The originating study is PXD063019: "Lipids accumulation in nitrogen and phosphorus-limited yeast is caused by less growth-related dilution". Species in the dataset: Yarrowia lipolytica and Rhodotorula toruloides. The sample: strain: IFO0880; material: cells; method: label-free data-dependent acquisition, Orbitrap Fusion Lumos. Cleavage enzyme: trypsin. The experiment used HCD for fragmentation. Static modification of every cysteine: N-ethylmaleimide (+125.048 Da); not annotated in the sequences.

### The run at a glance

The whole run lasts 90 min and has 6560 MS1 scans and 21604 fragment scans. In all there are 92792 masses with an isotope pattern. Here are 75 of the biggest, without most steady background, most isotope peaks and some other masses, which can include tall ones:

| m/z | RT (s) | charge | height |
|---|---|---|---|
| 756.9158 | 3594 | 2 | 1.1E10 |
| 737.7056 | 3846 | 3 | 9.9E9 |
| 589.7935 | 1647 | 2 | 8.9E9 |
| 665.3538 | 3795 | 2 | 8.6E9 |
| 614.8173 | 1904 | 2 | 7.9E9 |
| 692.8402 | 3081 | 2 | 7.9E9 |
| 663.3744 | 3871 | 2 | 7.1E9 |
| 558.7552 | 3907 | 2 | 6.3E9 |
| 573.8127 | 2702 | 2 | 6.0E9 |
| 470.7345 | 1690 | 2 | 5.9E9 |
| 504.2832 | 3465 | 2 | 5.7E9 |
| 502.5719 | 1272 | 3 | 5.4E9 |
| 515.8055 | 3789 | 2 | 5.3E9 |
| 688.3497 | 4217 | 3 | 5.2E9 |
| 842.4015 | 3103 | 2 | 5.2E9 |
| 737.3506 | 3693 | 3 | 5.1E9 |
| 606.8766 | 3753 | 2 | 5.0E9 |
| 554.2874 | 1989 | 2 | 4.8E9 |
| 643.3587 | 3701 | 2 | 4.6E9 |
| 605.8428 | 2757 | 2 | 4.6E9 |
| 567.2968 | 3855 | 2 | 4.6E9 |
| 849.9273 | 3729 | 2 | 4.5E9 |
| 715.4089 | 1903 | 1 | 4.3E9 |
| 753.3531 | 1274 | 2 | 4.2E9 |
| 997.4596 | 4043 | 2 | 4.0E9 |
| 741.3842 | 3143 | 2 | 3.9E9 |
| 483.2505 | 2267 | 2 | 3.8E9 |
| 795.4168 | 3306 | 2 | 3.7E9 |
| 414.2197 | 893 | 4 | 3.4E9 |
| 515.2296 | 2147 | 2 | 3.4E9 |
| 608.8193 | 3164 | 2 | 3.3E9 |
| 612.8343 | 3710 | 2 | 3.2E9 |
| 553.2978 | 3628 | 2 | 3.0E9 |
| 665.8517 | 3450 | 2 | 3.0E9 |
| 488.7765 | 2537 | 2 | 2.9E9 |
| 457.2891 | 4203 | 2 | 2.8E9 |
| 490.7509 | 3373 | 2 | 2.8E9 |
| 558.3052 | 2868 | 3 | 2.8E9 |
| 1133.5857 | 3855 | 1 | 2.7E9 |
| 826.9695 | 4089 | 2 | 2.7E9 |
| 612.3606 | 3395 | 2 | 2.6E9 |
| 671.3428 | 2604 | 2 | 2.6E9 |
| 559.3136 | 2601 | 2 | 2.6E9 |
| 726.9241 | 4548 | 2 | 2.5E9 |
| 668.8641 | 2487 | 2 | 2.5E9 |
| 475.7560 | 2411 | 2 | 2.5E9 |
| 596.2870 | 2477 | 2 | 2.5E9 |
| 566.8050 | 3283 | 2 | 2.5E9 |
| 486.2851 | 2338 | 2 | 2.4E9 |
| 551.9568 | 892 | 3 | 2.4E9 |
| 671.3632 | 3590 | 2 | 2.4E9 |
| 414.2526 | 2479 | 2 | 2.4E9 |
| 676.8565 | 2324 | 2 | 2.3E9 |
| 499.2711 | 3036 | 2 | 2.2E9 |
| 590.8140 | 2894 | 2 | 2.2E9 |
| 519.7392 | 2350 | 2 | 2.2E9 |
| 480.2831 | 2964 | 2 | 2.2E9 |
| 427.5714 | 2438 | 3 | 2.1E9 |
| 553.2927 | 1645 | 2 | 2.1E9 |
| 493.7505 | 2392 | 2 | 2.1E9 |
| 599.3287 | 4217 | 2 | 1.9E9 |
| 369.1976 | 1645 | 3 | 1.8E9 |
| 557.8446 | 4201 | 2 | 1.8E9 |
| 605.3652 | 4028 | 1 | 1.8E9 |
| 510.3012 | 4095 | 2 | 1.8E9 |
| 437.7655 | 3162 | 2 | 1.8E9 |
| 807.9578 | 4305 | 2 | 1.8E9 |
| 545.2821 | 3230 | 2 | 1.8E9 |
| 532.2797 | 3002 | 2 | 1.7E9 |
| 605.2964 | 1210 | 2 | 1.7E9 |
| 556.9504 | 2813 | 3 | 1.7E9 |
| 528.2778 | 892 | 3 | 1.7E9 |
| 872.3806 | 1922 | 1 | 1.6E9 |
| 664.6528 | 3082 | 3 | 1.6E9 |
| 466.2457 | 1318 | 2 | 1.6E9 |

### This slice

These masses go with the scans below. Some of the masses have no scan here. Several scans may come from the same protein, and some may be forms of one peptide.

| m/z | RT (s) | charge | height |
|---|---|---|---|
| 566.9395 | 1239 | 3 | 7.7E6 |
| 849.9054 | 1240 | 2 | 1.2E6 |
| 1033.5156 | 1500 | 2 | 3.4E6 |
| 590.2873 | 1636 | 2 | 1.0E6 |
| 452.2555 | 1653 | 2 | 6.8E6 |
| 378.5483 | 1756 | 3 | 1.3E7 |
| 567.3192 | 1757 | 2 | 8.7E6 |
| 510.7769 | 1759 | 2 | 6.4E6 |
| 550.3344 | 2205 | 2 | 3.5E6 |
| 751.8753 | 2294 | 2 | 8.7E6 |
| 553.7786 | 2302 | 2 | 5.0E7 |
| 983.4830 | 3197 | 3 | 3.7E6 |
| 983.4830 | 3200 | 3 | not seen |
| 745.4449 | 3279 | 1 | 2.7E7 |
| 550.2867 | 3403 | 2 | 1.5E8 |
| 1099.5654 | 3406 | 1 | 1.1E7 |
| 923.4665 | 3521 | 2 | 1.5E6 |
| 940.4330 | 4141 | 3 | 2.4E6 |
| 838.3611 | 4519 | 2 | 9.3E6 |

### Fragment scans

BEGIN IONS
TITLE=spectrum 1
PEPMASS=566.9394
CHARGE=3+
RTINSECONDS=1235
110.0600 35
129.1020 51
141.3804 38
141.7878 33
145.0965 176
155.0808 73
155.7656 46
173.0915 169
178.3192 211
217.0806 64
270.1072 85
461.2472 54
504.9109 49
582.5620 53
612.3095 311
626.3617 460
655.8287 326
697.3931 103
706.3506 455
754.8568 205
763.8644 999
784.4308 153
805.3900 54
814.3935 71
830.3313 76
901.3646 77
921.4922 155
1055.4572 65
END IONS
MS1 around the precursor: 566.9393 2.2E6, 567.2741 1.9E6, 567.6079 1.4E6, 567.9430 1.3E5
Possible peptides:
* ATDTSSSQHSAPGPSIR [high]
From: polynucleotide adenylyltransferase (FGENESH: predicted gene_10.208, A0A0K3CM36)
Fragment annotation: [(763.8644, "y15 2+"), (626.3617, "y6"), (706.3506, "y14 2+"), (655.8287, "y13 2+"), (612.3095, "y12 2+"), (754.8568, "y15-H2O 2+"), (145.0965, "a2"), (173.0915, "b2"), (921.4922, "y9"), (784.4308, "y8"), (697.3931, "y7"), (270.1072, "b3-H2O"), (155.0808, "b2-H2O"), (814.3935, "y16 2+"), (1055.4572, "b11-H2O"), (217.0806, "internal-TD"), (461.2472, "y9 2+"), (805.3900, "y16-H2O 2+")]

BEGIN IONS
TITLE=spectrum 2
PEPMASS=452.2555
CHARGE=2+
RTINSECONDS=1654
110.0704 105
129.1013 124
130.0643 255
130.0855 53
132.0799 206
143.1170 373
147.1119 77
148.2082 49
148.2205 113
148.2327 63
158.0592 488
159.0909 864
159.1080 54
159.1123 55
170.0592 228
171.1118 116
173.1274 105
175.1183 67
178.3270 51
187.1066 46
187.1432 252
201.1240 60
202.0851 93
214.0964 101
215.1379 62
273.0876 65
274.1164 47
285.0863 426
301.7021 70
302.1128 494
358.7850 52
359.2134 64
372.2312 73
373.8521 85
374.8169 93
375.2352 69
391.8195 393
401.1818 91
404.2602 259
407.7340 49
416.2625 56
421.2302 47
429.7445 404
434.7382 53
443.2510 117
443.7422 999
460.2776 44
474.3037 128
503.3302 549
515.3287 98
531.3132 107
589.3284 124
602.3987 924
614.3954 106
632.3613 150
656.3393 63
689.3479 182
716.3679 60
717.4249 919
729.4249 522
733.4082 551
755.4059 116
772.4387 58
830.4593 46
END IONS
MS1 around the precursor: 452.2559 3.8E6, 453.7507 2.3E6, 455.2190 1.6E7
Possible peptides: none found

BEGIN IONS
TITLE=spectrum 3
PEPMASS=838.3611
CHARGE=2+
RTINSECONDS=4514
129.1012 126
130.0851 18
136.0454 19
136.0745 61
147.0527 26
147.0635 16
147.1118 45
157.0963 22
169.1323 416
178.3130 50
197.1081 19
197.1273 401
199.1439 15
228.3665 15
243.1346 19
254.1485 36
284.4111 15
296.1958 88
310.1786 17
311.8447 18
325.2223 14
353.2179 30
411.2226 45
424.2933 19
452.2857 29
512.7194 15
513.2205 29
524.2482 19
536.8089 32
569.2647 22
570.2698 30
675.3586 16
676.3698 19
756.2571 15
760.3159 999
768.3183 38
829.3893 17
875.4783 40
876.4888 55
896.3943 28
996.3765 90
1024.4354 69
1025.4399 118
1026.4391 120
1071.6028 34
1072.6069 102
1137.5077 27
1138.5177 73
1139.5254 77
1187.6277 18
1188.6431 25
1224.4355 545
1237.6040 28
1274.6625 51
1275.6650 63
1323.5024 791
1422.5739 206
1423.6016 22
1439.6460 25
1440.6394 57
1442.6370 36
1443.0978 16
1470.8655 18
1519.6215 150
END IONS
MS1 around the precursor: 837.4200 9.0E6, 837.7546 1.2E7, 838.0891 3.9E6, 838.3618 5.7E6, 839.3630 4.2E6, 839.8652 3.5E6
Possible peptides:
* GVPVVCCCETYK [high]
From: Translation initiation factor eIF2B subunit delta (AAT19DRAFT_15840, A0A2T0A500)
Fragment annotation: [(760.3159, "y10 2+"), (1323.5024, "y8"), (1224.4355, "y7"), (169.1323, "internal-VP-CO"), (197.1273, "internal-VP"), (1422.5739, "y9"), (1519.6215, "y10"), (129.1012, "a2"), (996.3765, "y6"), (296.1958, "internal-VPV"), (136.0745, "Imm-Y"), (147.1118, "y1"), (411.2226, "y3"), (768.3183, "y5"), (254.1485, "b3"), (353.2179, "b4"), (452.2857, "b5"), (157.0963, "b2"), (524.2482, "internal-PVVC"), (424.2933, "a5"), (130.0851, "y1-NH3"), (310.1786, "y2"), (199.1439, "internal-VV"), (325.2223, "a4")]
Apparently also in the isolation window: EARPDYYELVSDPVSLNTIEAK [z=3] - b5 569.2647, y8 875.4783, b8 1024.4354, y10 1071.6028

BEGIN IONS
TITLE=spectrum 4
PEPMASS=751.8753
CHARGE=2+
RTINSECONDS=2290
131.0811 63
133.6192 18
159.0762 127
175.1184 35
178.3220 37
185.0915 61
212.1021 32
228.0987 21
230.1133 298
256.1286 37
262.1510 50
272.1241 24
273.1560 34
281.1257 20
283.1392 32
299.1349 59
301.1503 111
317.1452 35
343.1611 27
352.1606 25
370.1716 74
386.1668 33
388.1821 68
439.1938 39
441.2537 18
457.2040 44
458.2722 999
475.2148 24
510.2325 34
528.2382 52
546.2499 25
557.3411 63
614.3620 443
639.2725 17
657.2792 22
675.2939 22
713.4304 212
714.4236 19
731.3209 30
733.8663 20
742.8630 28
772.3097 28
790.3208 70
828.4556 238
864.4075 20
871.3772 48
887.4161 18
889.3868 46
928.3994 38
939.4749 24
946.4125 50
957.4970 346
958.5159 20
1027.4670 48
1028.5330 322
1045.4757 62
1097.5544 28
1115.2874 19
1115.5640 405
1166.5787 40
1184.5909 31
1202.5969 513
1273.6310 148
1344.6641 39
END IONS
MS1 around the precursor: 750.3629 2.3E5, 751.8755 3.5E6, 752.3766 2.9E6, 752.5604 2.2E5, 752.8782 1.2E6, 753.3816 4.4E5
Possible peptides:
* SAAASSAEDVGVPVSR [high]
From: polynucleotide adenylyltransferase (FGENESH: predicted gene_10.208, A0A0K3CM36)
Fragment annotation: [(458.2722, "y4"), (1202.5969, "y12"), (614.3620, "y6"), (1115.5640, "y11"), (957.4970, "y9"), (1028.5330, "y10"), (230.1133, "b3"), (828.4556, "y8"), (713.4304, "y7"), (1273.6310, "y13"), (159.0762, "b2"), (301.1503, "b4"), (370.1716, "b5-H2O"), (790.3208, "b9"), (388.1821, "b5"), (557.3411, "y5"), (131.0811, "a2"), (1045.4757, "b12"), (528.2382, "b7-H2O"), (946.4125, "b11"), (262.1510, "y2"), (1027.4670, "b12-H2O"), (871.3772, "b10-H2O"), (889.3868, "b10"), (457.2040, "b6-H2O"), (1344.6641, "y14"), (928.3994, "b11-H2O"), (175.1184, "y1"), (317.1452, "internal-AASS"), (273.1560, "a4"), (283.1392, "b4-H2O"), (212.1021, "b3-H2O"), (1184.5909, "y12-H2O"), (1097.5544, "y11-H2O"), (772.3097, "b9-H2O"), (742.8630, "parent-H2O 2+"), (546.2499, "b7"), (475.2148, "b6"), (272.1241, "internal-DVG"), (657.2792, "b8-H2O"), (675.2939, "b8")]

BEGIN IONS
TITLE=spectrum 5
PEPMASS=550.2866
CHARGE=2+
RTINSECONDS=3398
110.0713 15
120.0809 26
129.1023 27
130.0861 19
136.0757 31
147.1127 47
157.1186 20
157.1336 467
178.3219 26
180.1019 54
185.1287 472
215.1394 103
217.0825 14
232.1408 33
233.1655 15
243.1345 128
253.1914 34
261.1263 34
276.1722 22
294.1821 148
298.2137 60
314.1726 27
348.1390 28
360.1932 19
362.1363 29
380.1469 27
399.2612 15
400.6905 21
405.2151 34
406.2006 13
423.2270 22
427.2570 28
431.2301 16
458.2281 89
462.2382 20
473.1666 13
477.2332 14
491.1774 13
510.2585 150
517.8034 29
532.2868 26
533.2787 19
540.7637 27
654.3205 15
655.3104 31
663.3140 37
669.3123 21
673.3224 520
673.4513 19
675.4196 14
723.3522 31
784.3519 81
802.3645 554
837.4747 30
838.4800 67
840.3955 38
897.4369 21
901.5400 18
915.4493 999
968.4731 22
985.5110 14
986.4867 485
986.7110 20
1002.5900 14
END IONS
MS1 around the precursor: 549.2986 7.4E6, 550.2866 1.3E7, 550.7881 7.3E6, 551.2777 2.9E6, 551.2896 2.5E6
Possible peptides:
* LALEYSEFK [high]
From: Translation initiation factor eIF2B subunit delta (AAT19DRAFT_15840, A0A2T0A500)
Fragment annotation: [(915.4493, "y7"), (802.3645, "y6"), (673.3224, "y5"), (986.4867, "y8"), (185.1287, "b2"), (157.1336, "a2"), (510.2585, "y4"), (294.1821, "y2"), (243.1345, "internal-LE"), (215.1394, "internal-LE-CO"), (458.2281, "y7 2+"), (784.3519, "y6-H2O"), (298.2137, "b3"), (147.1127, "y1"), (405.2151, "y3-H2O"), (655.3104, "y5-H2O"), (136.0757, "Imm-Y"), (362.1363, "internal-EYS-H2O"), (427.2570, "b4"), (380.1469, "internal-EYS"), (314.1726, "internal-ALE"), (129.1023, "y1-H2O"), (120.0809, "Imm-F"), (423.2270, "y3"), (276.1722, "y2-H2O"), (968.4731, "y8-H2O"), (897.4369, "y7-H2O"), (130.0861, "y1-NH3"), (399.2612, "a4"), (477.2332, "internal-ALEY"), (217.0825, "internal-SE"), (406.2006, "y3-NH3")]

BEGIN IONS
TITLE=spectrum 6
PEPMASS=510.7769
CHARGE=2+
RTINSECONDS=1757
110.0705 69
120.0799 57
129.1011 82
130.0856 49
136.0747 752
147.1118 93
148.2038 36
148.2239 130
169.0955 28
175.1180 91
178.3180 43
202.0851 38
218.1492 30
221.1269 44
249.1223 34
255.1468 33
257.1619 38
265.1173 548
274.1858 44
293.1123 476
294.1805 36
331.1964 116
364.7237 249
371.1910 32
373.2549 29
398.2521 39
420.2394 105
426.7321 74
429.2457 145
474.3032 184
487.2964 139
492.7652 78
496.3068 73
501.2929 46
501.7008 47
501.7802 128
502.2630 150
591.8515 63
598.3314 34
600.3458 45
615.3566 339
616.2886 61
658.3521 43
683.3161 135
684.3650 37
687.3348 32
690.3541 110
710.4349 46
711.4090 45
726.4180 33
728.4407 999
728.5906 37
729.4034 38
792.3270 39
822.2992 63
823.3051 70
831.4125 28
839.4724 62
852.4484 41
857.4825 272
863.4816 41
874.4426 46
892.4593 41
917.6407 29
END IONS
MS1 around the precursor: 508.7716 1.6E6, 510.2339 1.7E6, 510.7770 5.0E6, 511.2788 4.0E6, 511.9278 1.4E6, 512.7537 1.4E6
Possible peptides:
* YELQRPSK [high]
From: polynucleotide adenylyltransferase (FGENESH: predicted gene_10.208, A0A0K3CM36)
Fragment annotation: [(728.4407, "y6"), (136.0747, "Imm-Y"), (265.1173, "a2"), (293.1123, "b2"), (615.3566, "y5"), (857.4825, "y7"), (364.7237, "y6 2+"), (502.2630, "parent-NH3 2+"), (429.2457, "y7 2+"), (487.2964, "y4"), (331.1964, "y3"), (690.3541, "b5"), (420.2394, "y7-H2O 2+"), (147.1118, "y1"), (129.1011, "y1-H2O"), (839.4724, "y7-H2O"), (130.0856, "y1-NH3"), (710.4349, "y6-H2O"), (874.4426, "b7"), (711.4090, "y6-NH3"), (398.2521, "internal-LQR"), (598.3314, "y5-NH3"), (371.1910, "internal-ELQ")]

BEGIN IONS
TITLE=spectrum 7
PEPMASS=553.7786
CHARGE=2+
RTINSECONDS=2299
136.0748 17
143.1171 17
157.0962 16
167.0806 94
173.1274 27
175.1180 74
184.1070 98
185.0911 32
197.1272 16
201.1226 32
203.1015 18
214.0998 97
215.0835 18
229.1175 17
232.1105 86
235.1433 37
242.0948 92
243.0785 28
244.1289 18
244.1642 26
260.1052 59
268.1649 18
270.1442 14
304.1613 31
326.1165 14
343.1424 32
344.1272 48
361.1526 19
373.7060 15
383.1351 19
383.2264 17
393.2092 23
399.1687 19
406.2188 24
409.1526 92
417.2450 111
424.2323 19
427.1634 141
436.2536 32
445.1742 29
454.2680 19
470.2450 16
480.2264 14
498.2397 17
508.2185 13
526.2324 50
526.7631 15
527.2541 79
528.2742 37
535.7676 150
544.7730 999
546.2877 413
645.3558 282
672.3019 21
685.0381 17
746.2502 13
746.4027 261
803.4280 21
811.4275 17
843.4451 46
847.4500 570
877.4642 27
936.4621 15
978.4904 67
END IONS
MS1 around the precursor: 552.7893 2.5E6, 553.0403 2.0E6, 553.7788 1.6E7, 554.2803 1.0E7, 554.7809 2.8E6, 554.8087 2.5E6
Possible peptides:
* QMTTVELER [high]
From: CP-type G domain-containing protein (AAT19DRAFT_14363, A0A2T0ABG4)
Fragment annotation: [(544.7730, "parent-H2O 2+"), (847.4500, "y7"), (546.2877, "y4"), (645.3558, "y5"), (746.4027, "y6"), (417.2450, "y3"), (242.0948, "b2-H2O"), (232.1105, "a2"), (175.1180, "y1"), (978.4904, "y8"), (260.1052, "b2"), (344.1272, "b3-NH3"), (528.2742, "y4-H2O"), (185.0911, "internal-TT-H2O"), (343.1424, "b3-H2O"), (201.1226, "internal-TV"), (304.1613, "y2"), (445.1742, "b4-NH3"), (243.0785, "b2-NH3"), (173.1274, "internal-TV-CO"), (672.3019, "b6-H2O"), (424.2323, "y7 2+"), (361.1526, "b3"), (203.1015, "internal-TT"), (229.1175, "internal-VE"), (373.7060, "y6 2+")]

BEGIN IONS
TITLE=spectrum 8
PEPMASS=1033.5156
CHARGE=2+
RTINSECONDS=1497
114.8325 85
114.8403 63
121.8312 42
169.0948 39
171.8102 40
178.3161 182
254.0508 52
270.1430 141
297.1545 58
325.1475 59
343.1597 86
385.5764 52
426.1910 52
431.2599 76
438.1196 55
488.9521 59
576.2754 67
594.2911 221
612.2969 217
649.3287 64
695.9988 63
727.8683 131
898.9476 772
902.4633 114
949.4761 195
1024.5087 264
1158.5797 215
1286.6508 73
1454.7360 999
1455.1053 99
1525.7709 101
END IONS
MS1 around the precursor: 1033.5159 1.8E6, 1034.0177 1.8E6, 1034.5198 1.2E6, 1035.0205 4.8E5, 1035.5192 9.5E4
Possible peptides:
* PATPSSAPAQGAQGSGQAAGGAVK [fairly high]
From: Translation initiation factor eIF2B subunit delta (AAT19DRAFT_15840, A0A2T0A500)
Fragment annotation: [(1454.7360, "y17"), (898.9476, "y21 2+"), (1024.5087, "parent-H2O 2+"), (594.2911, "b7-H2O"), (612.2969, "b7"), (1158.5797, "y14"), (949.4761, "y22 2+"), (270.1430, "b3"), (727.8683, "y17 2+"), (902.4633, "y11"), (1525.7709, "y18"), (343.1597, "internal-PSSA"), (431.2599, "y5"), (1286.6508, "y15"), (297.1545, "internal-PAQ"), (169.0948, "b2")]

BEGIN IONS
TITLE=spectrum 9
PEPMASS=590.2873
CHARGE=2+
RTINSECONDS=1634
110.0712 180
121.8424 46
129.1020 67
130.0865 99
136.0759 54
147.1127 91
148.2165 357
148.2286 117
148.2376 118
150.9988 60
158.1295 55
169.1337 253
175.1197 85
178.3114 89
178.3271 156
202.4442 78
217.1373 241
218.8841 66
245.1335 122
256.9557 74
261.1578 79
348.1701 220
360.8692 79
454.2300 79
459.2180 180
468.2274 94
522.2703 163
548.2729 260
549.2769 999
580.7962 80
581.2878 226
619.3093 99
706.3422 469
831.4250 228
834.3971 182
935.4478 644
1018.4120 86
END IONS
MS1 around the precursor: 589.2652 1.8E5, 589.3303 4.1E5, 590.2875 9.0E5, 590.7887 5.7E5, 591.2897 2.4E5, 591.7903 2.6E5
Possible peptides:
* LMTQSVESER [fairly high]
From: E3 ubiquitin-protein ligase (FGENESH: predicted gene_6.311, A0A0K3CEZ9)
Fragment annotation: [(935.4478, "y8"), (706.3422, "y6"), (217.1373, "a2"), (581.2878, "parent-H2O 2+"), (834.3971, "y7"), (459.2180, "y8-H2O 2+"), (245.1335, "b2"), (619.3093, "y5"), (468.2274, "y8 2+"), (175.1197, "y1")]

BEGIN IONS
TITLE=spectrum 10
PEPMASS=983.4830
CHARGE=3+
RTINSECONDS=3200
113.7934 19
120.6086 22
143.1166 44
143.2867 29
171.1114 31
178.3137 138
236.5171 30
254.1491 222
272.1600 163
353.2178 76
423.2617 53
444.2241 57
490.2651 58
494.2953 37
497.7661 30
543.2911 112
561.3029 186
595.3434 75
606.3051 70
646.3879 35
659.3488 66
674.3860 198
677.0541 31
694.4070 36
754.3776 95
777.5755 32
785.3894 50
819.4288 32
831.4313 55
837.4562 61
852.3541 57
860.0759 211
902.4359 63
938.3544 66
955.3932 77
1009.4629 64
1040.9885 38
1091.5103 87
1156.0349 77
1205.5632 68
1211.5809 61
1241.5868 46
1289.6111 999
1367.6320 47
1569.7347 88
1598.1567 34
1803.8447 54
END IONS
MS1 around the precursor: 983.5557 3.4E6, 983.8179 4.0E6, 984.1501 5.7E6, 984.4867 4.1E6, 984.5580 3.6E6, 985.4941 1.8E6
Possible peptides:
* GITVPAVETYNPHPSSSPPADTAPASTQR [fairly high]
From: E3 ubiquitin-protein ligase (FGENESH: predicted gene_6.311, A0A0K3CEZ9)
Fragment annotation: [(1289.6111, "y25 2+"), (254.1491, "b3-H2O"), (272.1600, "b3"), (1569.7347, "y16"), (1091.5103, "y21 2+"), (1156.0349, "y22 2+"), (353.2178, "b4-H2O"), (606.3051, "y12 2+"), (1205.5632, "y23 2+"), (659.3488, "y6"), (902.4359, "y18 2+"), (831.4313, "y8"), (1803.8447, "y18"), (785.3894, "y16 2+"), (143.1166, "a2"), (1040.9885, "y20 2+"), (171.1114, "b2")]

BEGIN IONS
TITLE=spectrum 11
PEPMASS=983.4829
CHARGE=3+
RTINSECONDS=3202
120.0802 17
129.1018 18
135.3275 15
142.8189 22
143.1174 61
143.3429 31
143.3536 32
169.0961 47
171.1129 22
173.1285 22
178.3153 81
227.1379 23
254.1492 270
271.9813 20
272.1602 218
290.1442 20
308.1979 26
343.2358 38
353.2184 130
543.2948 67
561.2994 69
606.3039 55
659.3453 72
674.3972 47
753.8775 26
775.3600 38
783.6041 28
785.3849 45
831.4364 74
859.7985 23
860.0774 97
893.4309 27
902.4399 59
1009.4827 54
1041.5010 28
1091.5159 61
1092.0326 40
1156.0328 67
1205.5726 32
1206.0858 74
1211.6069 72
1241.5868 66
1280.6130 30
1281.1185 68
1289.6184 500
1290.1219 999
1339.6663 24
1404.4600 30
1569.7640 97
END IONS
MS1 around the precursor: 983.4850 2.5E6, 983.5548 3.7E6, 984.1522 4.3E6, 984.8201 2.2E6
Same precursor as scan 10 and at about the same time. The peaks in common include scan 10's y12 2+, y16, y16 2+, y18 2+, y21 2+, y22 2+, y23 2+ and y25 2+.
Possible peptides:
* GITVPAVETYNPHPSSSPPADTAPASTQR [fairly high]
From: E3 ubiquitin-protein ligase (FGENESH: predicted gene_6.311, A0A0K3CEZ9)
Fragment annotation: [(1290.1219, "y25 2+ M+1"), (1289.6184, "y25 2+"), (254.1492, "b3-H2O"), (272.1602, "b3"), (353.2184, "b4-H2O"), (1569.7640, "y16"), (831.4364, "y8"), (659.3453, "y6"), (1211.6069, "y12"), (1281.1185, "y25-NH3 2+"), (1156.0328, "y22 2+"), (1091.5159, "y21 2+"), (143.1174, "a2"), (902.4399, "y18 2+"), (606.3039, "y12 2+"), (169.0961, "internal-PA"), (785.3849, "y16 2+"), (1205.5726, "y23 2+"), (1280.6130, "y13-H2O"), (893.4309, "y18-H2O 2+"), (171.1129, "b2")]

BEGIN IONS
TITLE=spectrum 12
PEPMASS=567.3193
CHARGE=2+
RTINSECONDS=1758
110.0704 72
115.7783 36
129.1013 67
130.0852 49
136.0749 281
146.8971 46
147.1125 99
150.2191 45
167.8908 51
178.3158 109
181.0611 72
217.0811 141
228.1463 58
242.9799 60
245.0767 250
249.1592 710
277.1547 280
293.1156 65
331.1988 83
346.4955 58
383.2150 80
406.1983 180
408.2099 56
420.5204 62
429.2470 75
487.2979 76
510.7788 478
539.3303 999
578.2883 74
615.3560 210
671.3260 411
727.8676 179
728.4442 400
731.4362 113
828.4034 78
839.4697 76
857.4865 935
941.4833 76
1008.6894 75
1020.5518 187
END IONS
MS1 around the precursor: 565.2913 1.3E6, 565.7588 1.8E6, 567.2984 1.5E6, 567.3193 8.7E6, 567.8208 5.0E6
Compared with scan 6, this peptide measures about 113.08 Da heavier. The two peak together, so the shorter may have broken off the longer in the ion source. Recurring here: scan 6's y1, y3, y4, y5, y6, y7 and y7 2+. Moved by the same mass: that scan's b2 to 406.1983 (b3 here).
Possible peptides:
* LYELQRPSK [high]
From: polynucleotide adenylyltransferase (FGENESH: predicted gene_10.208, A0A0K3CM36)
Fragment annotation: [(857.4865, "y7"), (249.1592, "a2"), (510.7788, "y8 2+"), (728.4442, "y6"), (136.0749, "Imm-Y"), (277.1547, "b2"), (615.3560, "y5"), (1020.5518, "y8"), (406.1983, "b3"), (147.1125, "y1"), (331.1988, "y3"), (839.4697, "y7-H2O"), (487.2979, "y4"), (429.2470, "y7 2+"), (129.1013, "y1-H2O"), (293.1156, "internal-YE"), (130.0852, "y1-NH3")]

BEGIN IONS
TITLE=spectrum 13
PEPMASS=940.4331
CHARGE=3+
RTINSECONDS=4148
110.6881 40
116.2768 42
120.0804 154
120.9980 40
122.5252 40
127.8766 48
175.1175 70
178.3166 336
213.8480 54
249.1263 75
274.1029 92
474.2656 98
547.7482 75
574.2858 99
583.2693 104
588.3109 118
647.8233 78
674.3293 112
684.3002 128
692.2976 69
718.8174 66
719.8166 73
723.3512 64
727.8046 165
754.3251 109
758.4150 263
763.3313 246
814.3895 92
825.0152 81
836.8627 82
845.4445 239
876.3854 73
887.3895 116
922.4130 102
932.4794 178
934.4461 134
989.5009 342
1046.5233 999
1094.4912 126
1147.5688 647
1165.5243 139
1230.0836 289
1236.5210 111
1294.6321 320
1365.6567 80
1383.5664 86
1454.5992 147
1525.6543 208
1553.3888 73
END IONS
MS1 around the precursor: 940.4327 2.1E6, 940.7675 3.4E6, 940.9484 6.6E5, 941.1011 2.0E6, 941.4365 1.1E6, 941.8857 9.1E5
Possible peptides:
* SDASPPAAHAESDFAAFTGGSSGLNGLER [high]
From: Fibrocystin-L-like protein (AAT19DRAFT_13989, A0A2T0AAD3)
Fragment annotation: [(1046.5233, "y11"), (1147.5688, "y12"), (989.5009, "y10"), (1294.6321, "y13"), (1230.0836, "y25 2+"), (758.4150, "y7"), (763.3313, "b16 2+"), (845.4445, "y8"), (1525.6543, "b16"), (932.4794, "y9"), (727.8046, "b15 2+"), (120.0804, "Imm-F"), (1454.5992, "b15"), (588.3109, "y5"), (887.3895, "b18 2+"), (674.3293, "y14-H2O 2+"), (1236.5210, "b13"), (754.3251, "b16-H2O 2+"), (574.2858, "y12 2+"), (474.2656, "y4"), (274.1029, "b3"), (1383.5664, "b14"), (836.8627, "b17 2+"), (1365.6567, "y14"), (647.8233, "y13 2+"), (175.1175, "y1"), (692.2976, "b14 2+"), (718.8174, "b15-H2O 2+")]

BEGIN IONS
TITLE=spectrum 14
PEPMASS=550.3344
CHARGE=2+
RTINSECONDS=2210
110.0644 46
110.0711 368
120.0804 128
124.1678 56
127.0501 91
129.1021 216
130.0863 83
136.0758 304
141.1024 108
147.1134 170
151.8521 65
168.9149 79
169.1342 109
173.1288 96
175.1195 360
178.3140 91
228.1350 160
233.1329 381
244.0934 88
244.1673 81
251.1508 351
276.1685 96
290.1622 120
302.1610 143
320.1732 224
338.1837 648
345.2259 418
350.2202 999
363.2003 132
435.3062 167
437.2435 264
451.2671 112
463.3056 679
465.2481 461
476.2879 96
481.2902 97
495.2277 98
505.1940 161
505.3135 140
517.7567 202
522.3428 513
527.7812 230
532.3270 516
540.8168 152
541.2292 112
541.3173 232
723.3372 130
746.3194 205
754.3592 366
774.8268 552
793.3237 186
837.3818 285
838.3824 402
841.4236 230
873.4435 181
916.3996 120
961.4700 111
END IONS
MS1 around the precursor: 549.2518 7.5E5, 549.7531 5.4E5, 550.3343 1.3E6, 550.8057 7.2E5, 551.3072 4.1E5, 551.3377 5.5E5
Possible peptides:
* LHVSVLLYR [high]
From: Rieske domain-containing protein (FGENESH: predicted gene_7.240, A0A0K3CE28)
Fragment annotation: [(350.2202, "b3"), (338.1837, "y2"), (110.0711, "Imm-H"), (175.1195, "y1"), (251.1508, "b2"), (136.0758, "Imm-Y"), (320.1732, "y2-H2O"), (451.2671, "y3")]

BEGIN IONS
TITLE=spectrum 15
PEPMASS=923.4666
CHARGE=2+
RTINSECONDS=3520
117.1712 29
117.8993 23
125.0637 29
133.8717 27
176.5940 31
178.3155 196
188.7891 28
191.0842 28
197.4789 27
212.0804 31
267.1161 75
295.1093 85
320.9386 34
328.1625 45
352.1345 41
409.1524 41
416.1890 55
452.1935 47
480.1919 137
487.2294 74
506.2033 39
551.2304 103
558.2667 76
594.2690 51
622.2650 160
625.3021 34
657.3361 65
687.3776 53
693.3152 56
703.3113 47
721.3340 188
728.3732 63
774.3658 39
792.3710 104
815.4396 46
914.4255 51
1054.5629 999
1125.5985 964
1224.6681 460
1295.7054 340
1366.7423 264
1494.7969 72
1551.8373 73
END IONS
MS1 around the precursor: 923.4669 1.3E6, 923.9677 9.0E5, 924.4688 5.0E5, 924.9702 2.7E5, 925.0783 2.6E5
Possible peptides:
* M(ox)FGGAAAVAPAAQAGAELRA [high]
From: Large ribosomal subunit protein bL27m (FGENESH: predicted gene_1.686, A0A0K3C8M2)
Fragment annotation: [(1054.5629, "y11"), (1125.5985, "y12"), (1224.6681, "y13"), (1295.7054, "y14"), (1366.7423, "y15"), (721.3340, "b8"), (622.2650, "b7"), (480.1919, "b5"), (792.3710, "b9"), (551.2304, "b6"), (295.1093, "b2"), (558.2667, "b7-CH4SO"), (267.1161, "a2"), (487.2294, "b6-CH4SO"), (1494.7969, "y17"), (657.3361, "b8-CH4SO"), (728.3732, "b9-CH4SO"), (416.1890, "b5-CH4SO"), (687.3776, "y7"), (594.2690, "a7"), (452.1935, "a5"), (815.4396, "y8"), (328.1625, "internal-AQAG"), (352.1345, "b3"), (409.1524, "b4"), (774.3658, "b9-H2O")]

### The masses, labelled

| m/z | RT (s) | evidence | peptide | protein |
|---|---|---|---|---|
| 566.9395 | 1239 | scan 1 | ATDTSSSQHSAPGPSIR | polynucleotide adenylyltransferase (A0A0K3CM36) |
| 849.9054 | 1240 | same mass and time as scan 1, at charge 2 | ATDTSSSQHSAPGPSIR | polynucleotide adenylyltransferase (A0A0K3CM36) |
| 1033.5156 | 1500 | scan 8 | PATPSSAPAQGAQGSGQAAGGAVK | Translation initiation factor eIF2B subunit delta (A0A2T0A500) |
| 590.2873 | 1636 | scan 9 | LMTQSVESER | E3 ubiquitin-protein ligase (A0A0K3CEZ9) |
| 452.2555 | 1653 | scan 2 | unknown | - |
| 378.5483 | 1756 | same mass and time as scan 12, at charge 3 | LYELQRPSK | polynucleotide adenylyltransferase (A0A0K3CM36) |
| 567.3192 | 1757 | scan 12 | LYELQRPSK | polynucleotide adenylyltransferase (A0A0K3CM36) |
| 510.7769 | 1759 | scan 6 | YELQRPSK | polynucleotide adenylyltransferase (A0A0K3CM36) |
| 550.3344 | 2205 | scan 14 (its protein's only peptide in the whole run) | LHVSVLLYR | Rieske domain-containing protein (A0A0K3CE28) (rests on one peptide) |
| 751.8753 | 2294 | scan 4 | SAAASSAEDVGVPVSR | polynucleotide adenylyltransferase (A0A0K3CM36) |
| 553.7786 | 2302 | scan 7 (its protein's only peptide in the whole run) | QMTTVELER | CP-type G domain-containing protein (A0A2T0ABG4) (rests on one peptide) |
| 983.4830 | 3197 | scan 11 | GITVPAVETYNPHPSSSPPADTAPASTQR | E3 ubiquitin-protein ligase (A0A0K3CEZ9) |
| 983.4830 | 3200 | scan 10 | GITVPAVETYNPHPSSSPPADTAPASTQR | E3 ubiquitin-protein ligase (A0A0K3CEZ9) |
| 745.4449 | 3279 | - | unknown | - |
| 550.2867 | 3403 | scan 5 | LALEYSEFK | Translation initiation factor eIF2B subunit delta (A0A2T0A500) |
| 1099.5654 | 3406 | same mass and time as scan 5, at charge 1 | LALEYSEFK | Translation initiation factor eIF2B subunit delta (A0A2T0A500) |
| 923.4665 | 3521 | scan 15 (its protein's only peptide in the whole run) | M(ox)FGGAAAVAPAAQAGAELRA | Large ribosomal subunit protein bL27m (A0A0K3C8M2) (rests on one peptide) |
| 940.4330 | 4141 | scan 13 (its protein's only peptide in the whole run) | SDASPPAAHAESDFAAFTGGSSGLNGLER | Fibrocystin-L-like protein (A0A2T0AAD3) (rests on one peptide) |
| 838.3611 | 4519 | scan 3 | GVPVVCCCETYK | Translation initiation factor eIF2B subunit delta (A0A2T0A500) |

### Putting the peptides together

- Scans 1, 4, 6 and 12: 4 peptides of polynucleotide adenylyltransferase (FGENESH: predicted gene_10.208, A0A0K3CM36). These scans cover residues 66-82, 119-134 and 218-226 of its 776 residues.
- Scans 3, 5 and 8: 3 peptides of Translation initiation factor eIF2B subunit delta (AAT19DRAFT_15840, A0A2T0A500). These scans cover residues 15-38, 182-190 and 404-415 of its 445 residues.
- Scans 9, 10 and 11: 2 peptides of E3 ubiquitin-protein ligase (FGENESH: predicted gene_6.311, A0A0K3CEZ9). These scans cover residues 362-390 and 1619-1628 of its 2024 residues.